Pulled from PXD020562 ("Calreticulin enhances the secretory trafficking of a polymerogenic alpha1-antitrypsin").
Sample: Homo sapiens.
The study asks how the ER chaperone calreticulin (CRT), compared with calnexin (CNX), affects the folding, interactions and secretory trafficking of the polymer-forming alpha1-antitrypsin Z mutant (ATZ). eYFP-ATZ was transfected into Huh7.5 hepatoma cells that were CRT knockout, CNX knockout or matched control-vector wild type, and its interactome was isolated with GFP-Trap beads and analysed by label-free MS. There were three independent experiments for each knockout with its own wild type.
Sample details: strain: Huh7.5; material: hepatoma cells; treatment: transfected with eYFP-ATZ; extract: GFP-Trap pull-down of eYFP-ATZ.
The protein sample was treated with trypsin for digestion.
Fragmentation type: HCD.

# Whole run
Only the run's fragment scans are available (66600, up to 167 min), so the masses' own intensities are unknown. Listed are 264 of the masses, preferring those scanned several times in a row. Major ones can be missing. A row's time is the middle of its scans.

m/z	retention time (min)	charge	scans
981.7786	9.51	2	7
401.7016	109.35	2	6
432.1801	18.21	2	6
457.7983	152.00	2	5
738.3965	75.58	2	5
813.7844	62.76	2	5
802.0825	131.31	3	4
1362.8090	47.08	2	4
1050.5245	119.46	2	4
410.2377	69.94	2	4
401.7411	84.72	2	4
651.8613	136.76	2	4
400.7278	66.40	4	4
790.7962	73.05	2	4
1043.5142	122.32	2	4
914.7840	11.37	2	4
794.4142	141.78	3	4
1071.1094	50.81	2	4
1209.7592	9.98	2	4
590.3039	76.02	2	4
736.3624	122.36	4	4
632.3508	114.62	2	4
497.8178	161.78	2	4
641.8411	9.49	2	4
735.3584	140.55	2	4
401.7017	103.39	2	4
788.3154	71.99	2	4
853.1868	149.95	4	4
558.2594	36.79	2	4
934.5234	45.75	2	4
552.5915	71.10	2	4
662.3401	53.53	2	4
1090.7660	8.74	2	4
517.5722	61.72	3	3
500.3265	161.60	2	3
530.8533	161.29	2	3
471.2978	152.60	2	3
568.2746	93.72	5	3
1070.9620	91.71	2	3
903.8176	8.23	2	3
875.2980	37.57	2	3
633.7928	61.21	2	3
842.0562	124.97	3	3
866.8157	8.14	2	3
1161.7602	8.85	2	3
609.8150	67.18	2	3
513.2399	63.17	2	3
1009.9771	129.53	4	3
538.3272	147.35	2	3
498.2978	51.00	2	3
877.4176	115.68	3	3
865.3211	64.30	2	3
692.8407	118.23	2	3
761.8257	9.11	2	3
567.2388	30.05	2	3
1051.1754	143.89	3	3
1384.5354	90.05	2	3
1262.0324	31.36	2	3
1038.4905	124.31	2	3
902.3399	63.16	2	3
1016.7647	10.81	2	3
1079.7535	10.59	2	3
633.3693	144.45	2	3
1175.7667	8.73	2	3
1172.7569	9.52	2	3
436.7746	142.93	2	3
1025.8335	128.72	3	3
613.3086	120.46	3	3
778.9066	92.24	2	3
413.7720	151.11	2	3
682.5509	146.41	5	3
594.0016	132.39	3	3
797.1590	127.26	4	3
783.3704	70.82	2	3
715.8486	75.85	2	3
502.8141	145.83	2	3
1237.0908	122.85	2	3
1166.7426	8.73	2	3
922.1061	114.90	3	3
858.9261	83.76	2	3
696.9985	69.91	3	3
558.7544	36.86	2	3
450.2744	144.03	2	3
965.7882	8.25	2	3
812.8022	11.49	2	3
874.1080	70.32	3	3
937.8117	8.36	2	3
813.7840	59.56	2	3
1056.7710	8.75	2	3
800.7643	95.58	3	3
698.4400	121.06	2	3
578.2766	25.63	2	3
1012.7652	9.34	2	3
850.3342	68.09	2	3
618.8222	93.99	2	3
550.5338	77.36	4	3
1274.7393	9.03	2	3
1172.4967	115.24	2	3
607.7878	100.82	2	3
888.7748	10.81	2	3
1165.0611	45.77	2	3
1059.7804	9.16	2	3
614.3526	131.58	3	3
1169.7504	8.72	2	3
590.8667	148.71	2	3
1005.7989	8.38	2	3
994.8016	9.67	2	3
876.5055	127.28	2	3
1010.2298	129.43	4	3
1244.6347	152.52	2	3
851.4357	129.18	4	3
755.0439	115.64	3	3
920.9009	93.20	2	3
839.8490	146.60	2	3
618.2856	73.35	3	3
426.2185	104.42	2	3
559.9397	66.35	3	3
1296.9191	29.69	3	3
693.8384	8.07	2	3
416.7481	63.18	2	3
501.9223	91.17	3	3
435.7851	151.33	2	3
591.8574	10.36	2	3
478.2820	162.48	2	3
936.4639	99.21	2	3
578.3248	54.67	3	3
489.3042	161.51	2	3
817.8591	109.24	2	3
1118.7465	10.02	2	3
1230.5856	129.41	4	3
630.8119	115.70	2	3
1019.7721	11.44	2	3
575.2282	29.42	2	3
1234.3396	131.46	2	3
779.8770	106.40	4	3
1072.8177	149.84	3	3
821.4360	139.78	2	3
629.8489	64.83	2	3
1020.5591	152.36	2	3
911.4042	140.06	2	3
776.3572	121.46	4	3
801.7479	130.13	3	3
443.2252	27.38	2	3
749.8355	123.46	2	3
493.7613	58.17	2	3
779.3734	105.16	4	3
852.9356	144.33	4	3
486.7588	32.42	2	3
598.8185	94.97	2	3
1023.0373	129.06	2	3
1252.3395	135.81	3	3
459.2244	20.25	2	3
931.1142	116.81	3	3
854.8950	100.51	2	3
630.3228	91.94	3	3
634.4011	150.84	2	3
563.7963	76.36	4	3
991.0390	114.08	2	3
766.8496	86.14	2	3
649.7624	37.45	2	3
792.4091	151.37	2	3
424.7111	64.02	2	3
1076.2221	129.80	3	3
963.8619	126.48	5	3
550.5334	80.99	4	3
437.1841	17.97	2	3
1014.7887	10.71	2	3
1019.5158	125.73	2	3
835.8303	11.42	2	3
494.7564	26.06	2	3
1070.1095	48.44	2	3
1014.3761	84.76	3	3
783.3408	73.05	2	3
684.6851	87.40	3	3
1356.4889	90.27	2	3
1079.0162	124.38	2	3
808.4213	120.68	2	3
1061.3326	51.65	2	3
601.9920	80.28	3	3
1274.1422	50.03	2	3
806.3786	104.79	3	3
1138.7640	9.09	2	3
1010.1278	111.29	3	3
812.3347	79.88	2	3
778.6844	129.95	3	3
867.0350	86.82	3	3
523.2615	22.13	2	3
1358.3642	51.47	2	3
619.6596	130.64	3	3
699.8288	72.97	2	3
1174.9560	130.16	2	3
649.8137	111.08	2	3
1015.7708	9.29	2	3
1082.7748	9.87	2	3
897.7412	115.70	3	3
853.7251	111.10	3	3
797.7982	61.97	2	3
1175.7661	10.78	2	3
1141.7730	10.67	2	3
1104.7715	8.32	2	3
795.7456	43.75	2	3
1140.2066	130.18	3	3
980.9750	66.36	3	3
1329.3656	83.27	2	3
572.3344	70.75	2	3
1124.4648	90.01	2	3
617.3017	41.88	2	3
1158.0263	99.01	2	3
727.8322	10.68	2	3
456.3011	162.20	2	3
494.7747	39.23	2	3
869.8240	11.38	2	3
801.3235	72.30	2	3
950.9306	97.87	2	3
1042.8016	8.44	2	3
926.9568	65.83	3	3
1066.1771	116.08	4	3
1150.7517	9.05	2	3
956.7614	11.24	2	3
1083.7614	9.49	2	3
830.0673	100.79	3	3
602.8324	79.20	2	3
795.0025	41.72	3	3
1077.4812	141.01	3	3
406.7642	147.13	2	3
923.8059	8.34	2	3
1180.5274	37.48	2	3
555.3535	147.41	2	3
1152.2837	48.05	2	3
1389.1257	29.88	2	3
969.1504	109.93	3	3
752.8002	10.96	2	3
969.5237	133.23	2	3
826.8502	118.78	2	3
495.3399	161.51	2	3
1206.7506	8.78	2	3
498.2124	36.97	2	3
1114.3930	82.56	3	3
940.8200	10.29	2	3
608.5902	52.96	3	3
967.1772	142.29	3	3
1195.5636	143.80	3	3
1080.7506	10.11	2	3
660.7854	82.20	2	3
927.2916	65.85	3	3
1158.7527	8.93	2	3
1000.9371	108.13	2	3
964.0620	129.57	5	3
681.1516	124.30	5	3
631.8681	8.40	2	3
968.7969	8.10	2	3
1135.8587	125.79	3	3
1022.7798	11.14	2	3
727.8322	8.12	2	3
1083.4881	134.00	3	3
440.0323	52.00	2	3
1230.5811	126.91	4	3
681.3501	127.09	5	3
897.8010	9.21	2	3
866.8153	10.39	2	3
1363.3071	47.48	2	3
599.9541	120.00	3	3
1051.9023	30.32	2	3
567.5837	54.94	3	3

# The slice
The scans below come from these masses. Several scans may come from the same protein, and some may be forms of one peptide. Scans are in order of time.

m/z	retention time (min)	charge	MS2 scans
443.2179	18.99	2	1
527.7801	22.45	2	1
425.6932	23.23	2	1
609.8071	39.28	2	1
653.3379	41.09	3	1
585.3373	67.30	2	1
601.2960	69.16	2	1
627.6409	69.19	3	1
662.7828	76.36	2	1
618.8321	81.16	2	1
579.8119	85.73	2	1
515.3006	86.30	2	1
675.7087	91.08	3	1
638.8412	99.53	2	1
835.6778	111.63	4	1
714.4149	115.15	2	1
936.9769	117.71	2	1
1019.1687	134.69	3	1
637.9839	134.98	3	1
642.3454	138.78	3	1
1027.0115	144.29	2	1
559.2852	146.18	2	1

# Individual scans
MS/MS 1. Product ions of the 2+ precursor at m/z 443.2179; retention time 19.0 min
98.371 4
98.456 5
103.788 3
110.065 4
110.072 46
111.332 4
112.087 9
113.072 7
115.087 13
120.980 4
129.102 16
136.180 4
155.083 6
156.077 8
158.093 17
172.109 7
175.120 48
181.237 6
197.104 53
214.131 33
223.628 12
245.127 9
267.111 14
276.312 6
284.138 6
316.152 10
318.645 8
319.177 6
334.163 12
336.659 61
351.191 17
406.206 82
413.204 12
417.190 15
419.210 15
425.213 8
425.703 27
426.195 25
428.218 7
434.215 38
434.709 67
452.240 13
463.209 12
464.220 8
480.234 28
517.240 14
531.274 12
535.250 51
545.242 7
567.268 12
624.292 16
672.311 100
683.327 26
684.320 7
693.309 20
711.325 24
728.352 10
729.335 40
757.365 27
Leading candidate: GRHESGSR
Reliability: confident
Marked peaks:
175.120  y1
319.177  y3
406.206  y4
535.250  y5
672.311  y6
336.659  y6^2
214.131  b2
351.191  b3
480.234  b4
567.268  b5
284.138  b5^2
624.292  b6
711.325  b7
158.093  y1-NH3
245.127  y2-NH3
517.240  y5-H2O
197.104  b2-NH3
334.163  b3-NH3
463.209  b4-NH3
693.309  b7-H2O
452.240  a4
683.327  a7
434.215  precursor-H2O^2
434.709  precursor-NH3^2
267.111  internal HE
110.072  immonium H
112.087  immonium R-NH3

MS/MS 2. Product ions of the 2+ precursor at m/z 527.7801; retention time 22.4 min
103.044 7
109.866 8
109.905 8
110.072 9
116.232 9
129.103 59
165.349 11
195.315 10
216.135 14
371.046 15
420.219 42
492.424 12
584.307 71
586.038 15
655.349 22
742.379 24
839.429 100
Leading candidate: SKPSAPPNEK
Reliability: fairly confident
Marked peaks:
584.307  y5
655.349  y6
742.379  y7
839.429  y8
420.219  y8^2
216.135  b2
129.103  y1-H2O

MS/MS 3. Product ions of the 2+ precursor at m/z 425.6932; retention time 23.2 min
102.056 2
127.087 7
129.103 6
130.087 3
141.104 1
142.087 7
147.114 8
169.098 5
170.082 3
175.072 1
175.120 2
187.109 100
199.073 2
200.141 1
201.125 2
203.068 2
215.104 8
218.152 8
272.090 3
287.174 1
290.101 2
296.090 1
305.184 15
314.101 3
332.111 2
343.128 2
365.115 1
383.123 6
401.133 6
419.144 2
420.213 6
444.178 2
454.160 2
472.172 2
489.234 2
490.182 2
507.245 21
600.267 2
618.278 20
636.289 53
Leading candidate: DVESDSAK
Reliability: confident
Marked peaks:
147.114  y1
218.152  y2
305.184  y3
420.213  y4
507.245  y5
636.289  y6
215.104  b2
129.103  y1-H2O
130.087  y1-NH3
200.141  y2-H2O
201.125  y2-NH3
287.174  y3-H2O
489.234  y5-H2O
618.278  y6-H2O
187.109  a2
175.072  internal SD-CO
203.068  internal SD
272.090  internal SDS-H2O
290.101  internal SDS
314.101  internal ESD-H2O
332.111  internal ESD
419.144  internal ESDS
102.056  immonium E

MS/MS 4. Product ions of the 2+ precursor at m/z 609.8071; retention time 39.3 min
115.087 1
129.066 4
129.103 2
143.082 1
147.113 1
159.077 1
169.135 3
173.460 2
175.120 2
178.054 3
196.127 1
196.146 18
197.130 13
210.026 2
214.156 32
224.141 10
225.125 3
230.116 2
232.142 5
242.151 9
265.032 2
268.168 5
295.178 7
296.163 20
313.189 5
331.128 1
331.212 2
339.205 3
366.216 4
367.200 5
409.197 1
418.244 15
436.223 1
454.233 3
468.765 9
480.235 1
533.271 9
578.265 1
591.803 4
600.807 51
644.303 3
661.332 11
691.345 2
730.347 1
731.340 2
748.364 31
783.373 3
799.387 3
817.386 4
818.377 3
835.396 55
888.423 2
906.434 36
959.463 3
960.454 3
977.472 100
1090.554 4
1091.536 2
Leading candidate: QIAASSQDSVGR
Reliability: confident
Marked peaks:
175.120  y1
232.142  y2
331.212  y3
418.244  y4
533.271  y5
661.332  y6
748.364  y7
835.396  y8
906.434  y9
977.472  y10
1090.554  y11
242.151  b2
313.189  b3
644.303  y6-NH3
730.347  y7-H2O
731.340  y7-NH3
817.386  y8-H2O
818.377  y8-NH3
409.197  y8-H2O^2
959.463  y10-H2O
480.235  y10-H2O^2
224.141  b2-H2O
225.125  b2-NH3
295.178  b3-H2O
296.163  b3-NH3
366.216  b4-H2O
367.200  b4-NH3
454.233  b5-NH3
783.373  b8-H2O
214.156  a2
600.807  precursor-H2O^2
115.087  internal AA-CO
143.082  internal AA
159.077  internal AS
230.116  internal AAS
331.128  internal SQD

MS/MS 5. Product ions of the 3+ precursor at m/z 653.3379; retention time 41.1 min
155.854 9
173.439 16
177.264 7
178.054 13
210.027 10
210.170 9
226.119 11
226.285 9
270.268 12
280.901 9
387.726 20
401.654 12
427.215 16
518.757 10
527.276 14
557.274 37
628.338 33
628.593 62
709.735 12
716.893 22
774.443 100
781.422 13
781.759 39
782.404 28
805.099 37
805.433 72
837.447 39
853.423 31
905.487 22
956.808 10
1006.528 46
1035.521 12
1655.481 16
Leading candidate: KQNADPQAVTMPATETKK
Reliability: fairly confident
Marked peaks:
774.443  y7
387.726  y7^2
905.487  y8
1006.528  y9
557.274  b5
853.423  b8
427.215  b8^2
527.276  b10^2
1035.521  b10-H2O
518.757  b10-NH3^2
628.338  internal PATETK

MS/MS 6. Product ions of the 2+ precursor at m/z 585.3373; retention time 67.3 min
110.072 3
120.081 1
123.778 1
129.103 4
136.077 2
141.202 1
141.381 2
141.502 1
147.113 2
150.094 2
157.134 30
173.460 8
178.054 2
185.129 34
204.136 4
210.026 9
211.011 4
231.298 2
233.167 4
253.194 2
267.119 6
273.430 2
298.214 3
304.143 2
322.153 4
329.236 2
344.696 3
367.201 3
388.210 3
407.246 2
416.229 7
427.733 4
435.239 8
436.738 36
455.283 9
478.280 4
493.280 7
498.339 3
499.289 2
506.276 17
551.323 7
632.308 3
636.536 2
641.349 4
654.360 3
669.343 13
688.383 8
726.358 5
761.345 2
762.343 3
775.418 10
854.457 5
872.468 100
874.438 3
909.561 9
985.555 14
Leading candidate: AIIPSHLAYGK
Reliability: confident
Marked peaks:
147.113  y1
204.136  y2
367.201  y3
551.323  y5
688.383  y6
344.696  y6^2
775.418  y7
388.210  y7^2
872.468  y8
436.738  y8^2
985.555  y9
493.280  y9^2
185.129  b2
298.214  b3
129.103  y1-H2O
854.457  y8-H2O
427.733  y8-H2O^2
157.134  a2
304.143  internal PSH-H2O
322.153  internal PSH
435.239  internal IPSH
506.276  internal PSHLA
669.343  internal PSHLAY
110.072  immonium H
136.077  immonium Y

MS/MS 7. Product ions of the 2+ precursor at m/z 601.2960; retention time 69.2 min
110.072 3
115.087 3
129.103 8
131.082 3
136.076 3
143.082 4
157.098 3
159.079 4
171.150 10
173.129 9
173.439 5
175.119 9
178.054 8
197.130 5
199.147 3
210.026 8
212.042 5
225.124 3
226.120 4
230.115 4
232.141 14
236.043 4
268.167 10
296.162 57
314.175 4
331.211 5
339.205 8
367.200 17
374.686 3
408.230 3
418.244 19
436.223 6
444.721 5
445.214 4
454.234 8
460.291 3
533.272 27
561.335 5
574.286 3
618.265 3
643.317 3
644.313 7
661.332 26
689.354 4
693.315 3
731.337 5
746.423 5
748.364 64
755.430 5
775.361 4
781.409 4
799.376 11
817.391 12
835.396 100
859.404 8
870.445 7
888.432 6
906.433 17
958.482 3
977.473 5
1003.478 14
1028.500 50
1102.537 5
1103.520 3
Against scan 4, this peptide measures about 17.02 Da lighter. Shared peaks include scan 4's y3, y4, y5, y6, y7, y8, y9 and y10. Shifted by that mass: scan 4's b2 to 225.124, b3 to 296.162.
Leading candidate: [-17.0265]-QIAASSQDSVGR
Reliability: confident
Marked peaks:
175.119  y1
232.141  y2
331.211  y3
418.244  y4
533.272  y5
661.332  y6
748.364  y7
374.686  y7^2
835.396  y8
906.433  y9
977.473  y10
225.124  b2
296.162  b3
367.200  b4
454.234  b5
643.317  y6-H2O
731.337  y7-NH3
817.391  y8-H2O
888.432  y9-H2O
436.223  b5-H2O
197.130  a2
268.167  a3
339.205  a4
115.087  internal AA-CO
129.103  internal VG-CO
131.082  internal AS-CO
143.082  internal AA
157.098  internal VG
159.079  internal AS
230.115  internal AAS

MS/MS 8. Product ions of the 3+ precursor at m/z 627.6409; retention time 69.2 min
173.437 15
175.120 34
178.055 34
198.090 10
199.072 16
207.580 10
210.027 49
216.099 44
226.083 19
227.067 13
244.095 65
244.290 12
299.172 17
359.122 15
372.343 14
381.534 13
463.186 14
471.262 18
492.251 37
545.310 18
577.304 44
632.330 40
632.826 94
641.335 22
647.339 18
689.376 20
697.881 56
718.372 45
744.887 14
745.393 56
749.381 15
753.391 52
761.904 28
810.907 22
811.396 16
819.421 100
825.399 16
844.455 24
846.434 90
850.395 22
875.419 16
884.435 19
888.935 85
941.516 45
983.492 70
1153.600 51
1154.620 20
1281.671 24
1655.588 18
Leading candidate: NEDQIQGLHQAC[+57.0215]QLAR
Reliability: confident
Marked peaks:
175.120  y1
647.339  y5
718.372  y6
846.434  y7
983.492  y8
492.251  y8^2
1153.600  y10
577.304  y10^2
1281.671  y11
641.335  y11^2
697.881  y12^2
761.904  y13^2
819.421  y14^2
244.095  b2
359.122  b3
632.826  y11-NH3^2
753.391  y13-NH3^2
810.907  y14-NH3^2
875.419  y15-NH3^2
226.083  b2-H2O
227.067  b2-NH3
216.099  a2
299.172  internal IQG

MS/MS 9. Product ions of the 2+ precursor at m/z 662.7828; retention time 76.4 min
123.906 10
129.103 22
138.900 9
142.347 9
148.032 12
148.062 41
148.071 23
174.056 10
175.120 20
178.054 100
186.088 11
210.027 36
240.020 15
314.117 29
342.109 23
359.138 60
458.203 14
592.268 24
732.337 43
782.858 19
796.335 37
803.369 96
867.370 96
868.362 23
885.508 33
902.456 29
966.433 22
Leading candidate: none found

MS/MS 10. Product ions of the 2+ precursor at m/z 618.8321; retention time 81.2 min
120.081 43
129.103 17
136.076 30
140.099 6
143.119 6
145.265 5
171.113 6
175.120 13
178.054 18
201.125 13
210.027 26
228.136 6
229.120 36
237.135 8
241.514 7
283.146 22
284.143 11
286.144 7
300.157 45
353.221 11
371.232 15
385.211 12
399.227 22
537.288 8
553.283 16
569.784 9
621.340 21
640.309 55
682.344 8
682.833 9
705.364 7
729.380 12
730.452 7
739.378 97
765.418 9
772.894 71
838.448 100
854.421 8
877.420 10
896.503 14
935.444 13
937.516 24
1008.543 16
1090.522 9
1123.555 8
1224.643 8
Leading candidate: LDAVVVSTNYR
Reliability: confident
Marked peaks:
175.120  y1
553.283  y4
640.309  y5
739.378  y6
838.448  y7
937.516  y8
229.120  b2
300.157  b3
399.227  b4
201.125  a2
371.232  a4
143.119  internal AV-CO
171.113  internal AV
286.144  internal DAV
385.211  internal DAVV
136.076  immonium Y

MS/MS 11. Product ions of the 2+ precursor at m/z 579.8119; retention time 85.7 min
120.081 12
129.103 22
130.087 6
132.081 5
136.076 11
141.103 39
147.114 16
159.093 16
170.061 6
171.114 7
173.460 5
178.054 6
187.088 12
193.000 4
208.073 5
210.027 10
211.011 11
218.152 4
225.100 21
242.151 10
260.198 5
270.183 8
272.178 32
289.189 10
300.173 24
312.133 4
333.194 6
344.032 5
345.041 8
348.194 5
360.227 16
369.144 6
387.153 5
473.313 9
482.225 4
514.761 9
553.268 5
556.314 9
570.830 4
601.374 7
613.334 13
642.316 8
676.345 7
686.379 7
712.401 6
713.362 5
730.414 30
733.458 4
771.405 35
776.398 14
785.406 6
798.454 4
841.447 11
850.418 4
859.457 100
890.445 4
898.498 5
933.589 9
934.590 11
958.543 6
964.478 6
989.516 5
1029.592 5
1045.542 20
Leading candidate: LWEEQLAAAK
Reliability: confident
Marked peaks:
147.114  y1
218.152  y2
289.189  y3
360.227  y4
473.313  y5
601.374  y6
730.414  y7
859.457  y8
1045.542  y9
300.173  b2
129.103  y1-H2O
130.087  y1-NH3
712.401  y7-H2O
841.447  y8-H2O
514.761  y9-NH3^2
272.178  a2
242.151  internal QL
369.144  internal EEQ-H2O
387.153  internal EEQ
159.093  immonium W

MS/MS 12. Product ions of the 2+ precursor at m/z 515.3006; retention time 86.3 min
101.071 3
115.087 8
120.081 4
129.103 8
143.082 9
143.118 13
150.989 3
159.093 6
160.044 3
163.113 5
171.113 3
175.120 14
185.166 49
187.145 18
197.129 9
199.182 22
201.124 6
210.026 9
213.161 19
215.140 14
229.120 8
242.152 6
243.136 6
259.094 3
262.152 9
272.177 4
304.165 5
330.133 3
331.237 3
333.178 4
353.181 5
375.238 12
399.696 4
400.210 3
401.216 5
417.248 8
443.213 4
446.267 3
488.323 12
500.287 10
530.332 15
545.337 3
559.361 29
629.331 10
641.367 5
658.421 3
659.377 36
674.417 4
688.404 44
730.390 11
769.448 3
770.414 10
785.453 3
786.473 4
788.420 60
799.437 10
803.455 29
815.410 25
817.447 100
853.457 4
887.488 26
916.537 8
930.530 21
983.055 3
Leading candidate: VLEEALLSR
Reliability: confident
Marked peaks:
175.120  y1
262.152  y2
375.238  y3
488.323  y4
559.361  y5
688.404  y6
817.447  y7
930.530  y8
213.161  b2
799.437  y7-H2O
185.166  a2
330.133  internal EEA
443.213  internal LEEA
Probable second peptide in the scan: IIEETLALK [z=2] - y3 331.237, y6 674.417, y7 803.455, y8 916.537

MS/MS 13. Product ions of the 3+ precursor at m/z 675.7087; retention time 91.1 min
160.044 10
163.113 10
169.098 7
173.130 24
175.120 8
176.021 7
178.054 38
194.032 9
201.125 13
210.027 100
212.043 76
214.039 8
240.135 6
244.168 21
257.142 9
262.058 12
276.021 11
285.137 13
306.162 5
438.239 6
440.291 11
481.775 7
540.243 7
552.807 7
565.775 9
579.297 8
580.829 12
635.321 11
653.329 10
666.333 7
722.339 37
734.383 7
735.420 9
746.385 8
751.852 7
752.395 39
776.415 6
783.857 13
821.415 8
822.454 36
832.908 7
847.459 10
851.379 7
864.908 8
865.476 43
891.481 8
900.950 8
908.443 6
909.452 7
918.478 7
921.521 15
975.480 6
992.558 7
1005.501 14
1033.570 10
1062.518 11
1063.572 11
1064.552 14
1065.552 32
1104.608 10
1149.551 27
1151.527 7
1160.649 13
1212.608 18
Leading candidate: DISHSIVLPAAVSSAHPVPK
Reliability: confident
Marked peaks:
244.168  y2
440.291  y4
735.420  y7
822.454  y8
921.521  y9
992.558  y10
1160.649  y12
580.829  y12^2
540.243  b5
653.329  b6
752.395  b7
865.476  b8
481.775  b9^2
1033.570  b10
1104.608  b11
552.807  b11^2
891.481  b18^2
635.321  b6-H2O
734.383  b7-H2O
847.459  b8-H2O
201.125  a2
240.135  internal PAA

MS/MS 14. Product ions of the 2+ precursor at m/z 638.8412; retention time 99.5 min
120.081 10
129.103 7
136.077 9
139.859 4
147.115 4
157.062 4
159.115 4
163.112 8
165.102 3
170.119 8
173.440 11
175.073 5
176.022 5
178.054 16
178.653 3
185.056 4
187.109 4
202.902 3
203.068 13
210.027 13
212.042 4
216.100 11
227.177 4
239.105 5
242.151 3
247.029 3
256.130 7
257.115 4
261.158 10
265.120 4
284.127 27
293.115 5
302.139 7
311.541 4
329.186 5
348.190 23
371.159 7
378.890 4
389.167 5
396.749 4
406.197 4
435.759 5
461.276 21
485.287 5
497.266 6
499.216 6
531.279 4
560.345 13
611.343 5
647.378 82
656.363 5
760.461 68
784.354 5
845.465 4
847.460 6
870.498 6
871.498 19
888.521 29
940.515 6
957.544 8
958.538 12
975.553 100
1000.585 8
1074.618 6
Leading candidate: N[+0.9840]SVSQISVLSGGK
Reliability: confident
Marked peaks:
147.115  y1
261.158  y3
348.190  y4
461.276  y5
560.345  y6
647.378  y7
760.461  y8
888.521  y9
975.553  y10
1074.618  y11
203.068  b2
302.139  b3
389.167  b4
129.103  y1-H2O
187.109  y2-NH3
871.498  y9-NH3
435.759  y9-H2O^2
957.544  y10-H2O
185.056  b2-H2O
284.127  b3-H2O
371.159  b4-H2O
499.216  b5-H2O
175.073  a2
216.100  internal SQ
242.151  internal QI
329.186  internal SQI

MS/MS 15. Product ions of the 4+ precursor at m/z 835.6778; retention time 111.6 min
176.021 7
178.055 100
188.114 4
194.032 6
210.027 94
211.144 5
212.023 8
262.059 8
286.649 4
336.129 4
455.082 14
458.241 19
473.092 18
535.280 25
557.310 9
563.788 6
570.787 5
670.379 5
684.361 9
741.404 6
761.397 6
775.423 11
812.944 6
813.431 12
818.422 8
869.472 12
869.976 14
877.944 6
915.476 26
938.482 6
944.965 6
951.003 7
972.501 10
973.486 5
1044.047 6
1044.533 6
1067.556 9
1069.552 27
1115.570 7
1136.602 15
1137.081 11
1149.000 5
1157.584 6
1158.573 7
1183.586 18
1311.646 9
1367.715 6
Leading candidate: RKELEQVC[+57.0215]NPIISGLYQGAGGPGPGGFGAQGPK
Reliability: fairly confident
Marked peaks:
557.310  y6
761.397  y8
818.422  y9
915.476  y10
458.241  y10^2
972.501  y11
1069.552  y12
535.280  y12^2
563.788  y13^2
1183.586  y14
1311.646  y16
1157.584  b9
1367.715  b11
684.361  b11^2
812.944  b14^2
869.472  b15^2
951.003  b16^2
570.787  b9-NH3^2
775.423  b13-H2O^2
869.976  b15^2+i

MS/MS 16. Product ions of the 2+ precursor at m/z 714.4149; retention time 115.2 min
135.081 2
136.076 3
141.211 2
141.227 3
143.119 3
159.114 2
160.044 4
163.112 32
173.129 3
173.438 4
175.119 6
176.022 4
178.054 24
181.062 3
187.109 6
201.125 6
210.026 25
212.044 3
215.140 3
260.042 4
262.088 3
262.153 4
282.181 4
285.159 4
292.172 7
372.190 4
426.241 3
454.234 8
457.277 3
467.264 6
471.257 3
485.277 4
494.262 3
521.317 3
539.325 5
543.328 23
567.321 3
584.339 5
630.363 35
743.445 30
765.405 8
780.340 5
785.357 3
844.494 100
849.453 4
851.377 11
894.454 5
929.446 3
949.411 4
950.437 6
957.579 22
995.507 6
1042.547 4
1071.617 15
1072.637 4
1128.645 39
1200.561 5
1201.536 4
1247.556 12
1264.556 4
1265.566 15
Leading candidate: VSIGNITLSPAISR
Reliability: confident
Marked peaks:
175.119  y1
262.153  y2
543.328  y5
630.363  y6
743.445  y7
844.494  y8
957.579  y9
1071.617  y10
1128.645  y11
187.109  b2
471.257  b5
584.339  b6
282.181  b3-H2O
454.234  b5-NH3
567.321  b6-NH3
159.114  a2
173.129  internal SI-CO
201.125  internal SI
215.140  internal IT
285.159  internal IGN
372.190  internal SIGN

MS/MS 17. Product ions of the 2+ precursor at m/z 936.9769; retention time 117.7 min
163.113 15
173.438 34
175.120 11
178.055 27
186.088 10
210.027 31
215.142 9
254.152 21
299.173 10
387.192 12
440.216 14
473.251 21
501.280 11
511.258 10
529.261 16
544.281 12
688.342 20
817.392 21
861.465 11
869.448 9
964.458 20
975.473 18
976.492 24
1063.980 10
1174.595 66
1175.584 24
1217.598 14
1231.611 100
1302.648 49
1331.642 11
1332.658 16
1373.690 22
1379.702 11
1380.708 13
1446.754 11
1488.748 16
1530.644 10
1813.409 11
Leading candidate: ITGLDAAGPLFEGSAPSNR
Reliability: confident
Marked peaks:
175.120  y1
473.251  y4
544.281  y5
688.342  y7
817.392  y8
964.458  y9
1174.595  y11
1231.611  y12
1302.648  y13
1373.690  y14
215.142  b2
254.152  b3-H2O
387.192  internal TGLD

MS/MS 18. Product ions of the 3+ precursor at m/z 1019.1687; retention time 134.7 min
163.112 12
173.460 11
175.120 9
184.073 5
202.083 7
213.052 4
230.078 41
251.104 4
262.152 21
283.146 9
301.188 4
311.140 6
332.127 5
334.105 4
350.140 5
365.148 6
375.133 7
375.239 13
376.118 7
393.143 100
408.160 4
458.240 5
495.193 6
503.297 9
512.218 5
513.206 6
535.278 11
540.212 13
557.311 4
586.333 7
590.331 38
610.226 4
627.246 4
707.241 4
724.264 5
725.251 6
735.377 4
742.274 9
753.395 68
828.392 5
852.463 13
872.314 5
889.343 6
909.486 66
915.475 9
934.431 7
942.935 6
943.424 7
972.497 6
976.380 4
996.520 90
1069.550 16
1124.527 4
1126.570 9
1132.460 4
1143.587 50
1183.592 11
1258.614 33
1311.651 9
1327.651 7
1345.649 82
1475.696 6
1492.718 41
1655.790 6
Against scan 15, this peptide measures about 284.20 Da lighter. The peaks in common include that scan's y6, y10, y10^2, y11, y12, y12^2, y14 and y16.
Leading candidate: ELEQVC[+57.0215]NPIISGLYQGAGGPGPGGFGAQGPK
Reliability: fairly confident
Marked peaks:
301.188  y3
557.311  y6
915.475  y10
458.240  y10^2
972.497  y11
1069.550  y12
535.278  y12^2
1126.570  y13
1183.592  y14
1311.651  y16

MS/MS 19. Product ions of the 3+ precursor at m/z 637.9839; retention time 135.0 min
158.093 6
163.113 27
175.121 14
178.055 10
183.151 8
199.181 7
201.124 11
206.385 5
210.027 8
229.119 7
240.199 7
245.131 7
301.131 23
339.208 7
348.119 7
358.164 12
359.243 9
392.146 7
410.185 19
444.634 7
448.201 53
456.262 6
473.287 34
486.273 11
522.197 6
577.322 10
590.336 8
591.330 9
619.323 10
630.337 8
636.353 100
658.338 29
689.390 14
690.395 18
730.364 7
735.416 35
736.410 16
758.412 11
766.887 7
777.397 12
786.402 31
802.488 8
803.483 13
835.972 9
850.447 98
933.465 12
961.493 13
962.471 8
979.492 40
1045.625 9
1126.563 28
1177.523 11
Leading candidate: YHFPIQFEDVYNALR
Reliability: confident
Marked peaks:
175.121  y1
359.243  y3
473.287  y4
636.353  y5
735.416  y6
850.447  y7
979.492  y8
1126.563  y9
301.131  b2
448.201  b3
658.338  b5
786.402  b6
933.465  b7
158.093  y1-NH3
456.262  y4-NH3
619.323  y5-NH3
962.471  y8-NH3
245.131  internal FP
339.208  internal PIQ
392.146  internal FED
486.273  internal FPIQ

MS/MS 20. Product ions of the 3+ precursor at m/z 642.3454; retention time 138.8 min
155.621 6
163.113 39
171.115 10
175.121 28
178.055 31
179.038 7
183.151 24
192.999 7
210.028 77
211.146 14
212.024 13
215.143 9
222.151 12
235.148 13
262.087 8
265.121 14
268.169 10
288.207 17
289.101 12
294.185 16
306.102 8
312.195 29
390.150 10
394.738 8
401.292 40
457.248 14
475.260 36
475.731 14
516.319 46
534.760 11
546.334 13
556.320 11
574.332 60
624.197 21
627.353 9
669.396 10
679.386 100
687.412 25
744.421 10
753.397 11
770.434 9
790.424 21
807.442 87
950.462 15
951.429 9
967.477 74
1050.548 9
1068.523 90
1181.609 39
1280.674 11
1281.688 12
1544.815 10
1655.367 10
Leading candidate: GLPLTYVITC[+57.0215]QYDLLR
Reliability: confident
Marked peaks:
175.121  y1
288.207  y2
401.292  y3
516.319  y4
679.386  y5
807.442  y6
967.477  y7
1068.523  y8
534.760  y8^2
1181.609  y9
1280.674  y10
1544.815  y12
171.115  b2
268.169  b3
790.424  y6-NH3
950.462  y7-NH3
475.731  y7-NH3^2
627.353  b6-H2O
183.151  internal LP-CO
211.146  internal LP
215.143  internal LT
262.087  internal TC[+57.0215]
265.121  internal TY
289.101  internal C[+57.0215]Q
294.185  internal PLT-H2O
312.195  internal PLT
390.150  internal TC[+57.0215]Q
475.260  internal PLTY
574.332  internal PLTYV
687.412  internal PLTYVI
1281.688  y10+i

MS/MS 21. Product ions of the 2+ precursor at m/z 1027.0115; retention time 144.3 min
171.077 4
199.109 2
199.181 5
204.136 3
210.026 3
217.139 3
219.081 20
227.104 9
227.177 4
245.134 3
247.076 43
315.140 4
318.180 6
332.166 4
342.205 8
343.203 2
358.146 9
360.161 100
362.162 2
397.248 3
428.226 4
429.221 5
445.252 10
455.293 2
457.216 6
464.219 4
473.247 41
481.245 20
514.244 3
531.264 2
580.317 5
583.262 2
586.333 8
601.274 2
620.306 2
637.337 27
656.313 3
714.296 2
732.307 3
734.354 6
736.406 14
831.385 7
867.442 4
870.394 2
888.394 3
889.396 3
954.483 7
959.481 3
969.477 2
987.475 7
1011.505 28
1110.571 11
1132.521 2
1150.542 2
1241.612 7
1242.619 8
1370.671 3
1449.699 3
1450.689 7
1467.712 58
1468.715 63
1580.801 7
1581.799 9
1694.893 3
Leading candidate: DMIILPEMVGSMVGVYNGK
Reliability: confident
Marked peaks:
204.136  y2
318.180  y3
481.245  y4
580.317  y5
637.337  y6
736.406  y7
867.442  y8
954.483  y9
1011.505  y10
1110.571  y11
1241.612  y12
1370.671  y13
1467.712  y14
734.354  y14^2
1580.801  y15
247.076  b2
360.161  b3
473.247  b4
586.333  b5
464.219  y4-NH3
620.306  y6-NH3
1449.699  y14-H2O
1450.689  y14-NH3
219.081  a2
332.166  a3
445.252  a4
199.109  internal PE-CO
199.181  internal II-CO
217.139  internal MI-CO
227.104  internal PE
227.177  internal II
245.134  internal MI
358.146  internal PEM
457.216  internal PEMV
601.274  internal PEMVGS
1242.619  y12+i
1468.715  y14+i
1581.799  y15+i

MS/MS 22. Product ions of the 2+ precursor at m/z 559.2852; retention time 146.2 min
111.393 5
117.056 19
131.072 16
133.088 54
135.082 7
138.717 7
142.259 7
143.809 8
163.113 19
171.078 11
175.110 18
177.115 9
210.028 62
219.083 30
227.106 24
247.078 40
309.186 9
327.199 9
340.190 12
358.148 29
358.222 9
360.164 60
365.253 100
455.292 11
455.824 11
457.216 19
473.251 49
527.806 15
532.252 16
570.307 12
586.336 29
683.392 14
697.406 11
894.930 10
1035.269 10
Relative to scan 21, this peptide measures about 935.45 Da lighter. Recurring here: scan 21's b2, b3, b4 and b5. Moved by the same mass: that scan's y14 to 532.252 (y5 here).
Leading candidate: DMIILPEMVG
Reliability: confident
Marked peaks:
175.110  y2
532.252  y5
247.078  b2
360.164  b3
473.251  b4
586.336  b5
683.392  b6
219.083  a2
340.190  internal LPE
358.148  internal PEM
358.222  internal MII
457.216  internal PEMV

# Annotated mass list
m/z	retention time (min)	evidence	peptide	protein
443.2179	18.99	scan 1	GRHESGSR	HRNR, a contaminant
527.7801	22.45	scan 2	SKPSAPPNEK	FCHO2
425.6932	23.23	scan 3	DVESDSAK	P4HB
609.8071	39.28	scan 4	QIAASSQDSVGR	ALDH18A1
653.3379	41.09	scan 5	KQNADPQAVTMPATETKK	MAGED2
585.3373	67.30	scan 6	AIIPSHLAYGK	FKBP11
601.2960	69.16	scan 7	[-17.0265]-QIAASSQDSVGR	ALDH18A1
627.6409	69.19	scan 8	NEDQIQGLHQAC[+57.0215]QLAR	METAP1D
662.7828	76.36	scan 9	unknown	-
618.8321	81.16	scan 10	LDAVVVSTNYR	AADAC
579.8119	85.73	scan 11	LWEEQLAAAK	PRKCSH
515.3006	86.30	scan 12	VLEEALLSR	AKAP1
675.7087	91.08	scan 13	DISHSIVLPAAVSSAHPVPK	METAP1D
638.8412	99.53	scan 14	N[+0.9840]SVSQISVLSGGK	ARPC1B
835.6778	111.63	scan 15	RKELEQVC[+57.0215]NPIISGLYQGAGGPGPGGFGAQGPK	HSPA1A
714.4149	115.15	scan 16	VSIGNITLSPAISR	FCHO2
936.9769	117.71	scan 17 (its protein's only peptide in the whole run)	ITGLDAAGPLFEGSAPSNR	LIPC (rests on one peptide)
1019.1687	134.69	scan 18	ELEQVC[+57.0215]NPIISGLYQGAGGPGPGGFGAQGPK	HSPA1A
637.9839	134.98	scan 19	YHFPIQFEDVYNALR	AADAC
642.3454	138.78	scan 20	GLPLTYVITC[+57.0215]QYDLLR	AADAC
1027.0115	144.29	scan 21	DMIILPEMVGSMVGVYNGK	RPS15
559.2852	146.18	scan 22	DMIILPEMVG	RPS15

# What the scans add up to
- Scans 2 and 16: 2 peptides of F-BAR domain only protein 2 (FCHO2, Q0JRZ9). These scans cover residues 379-392 and 410-419 of its 810 residues.
- Scans 8 and 13: 2 peptides of Methionine aminopeptidase 1D, mitochondrial (METAP1D, Q6UB28). These scans cover residues 47-66 and 90-105 of its 335 residues.
- Scans 10, 19 and 20: 3 peptides of Arylacetamide deacetylase (AADAC, P22760). These scans cover residues 136-146, 151-165 and 331-346 of its 399 residues.
- Scans 15 and 18: 2 peptides of Heat shock 70 kDa protein 1A (HSPA1A, P0DMV8). These scans cover residues 596-628 of its 641 residues.
- Scans 21 and 22: 2 peptides of Small ribosomal subunit protein uS19 (RPS15, P62841). These scans cover residues 82-100 of its 145 residues.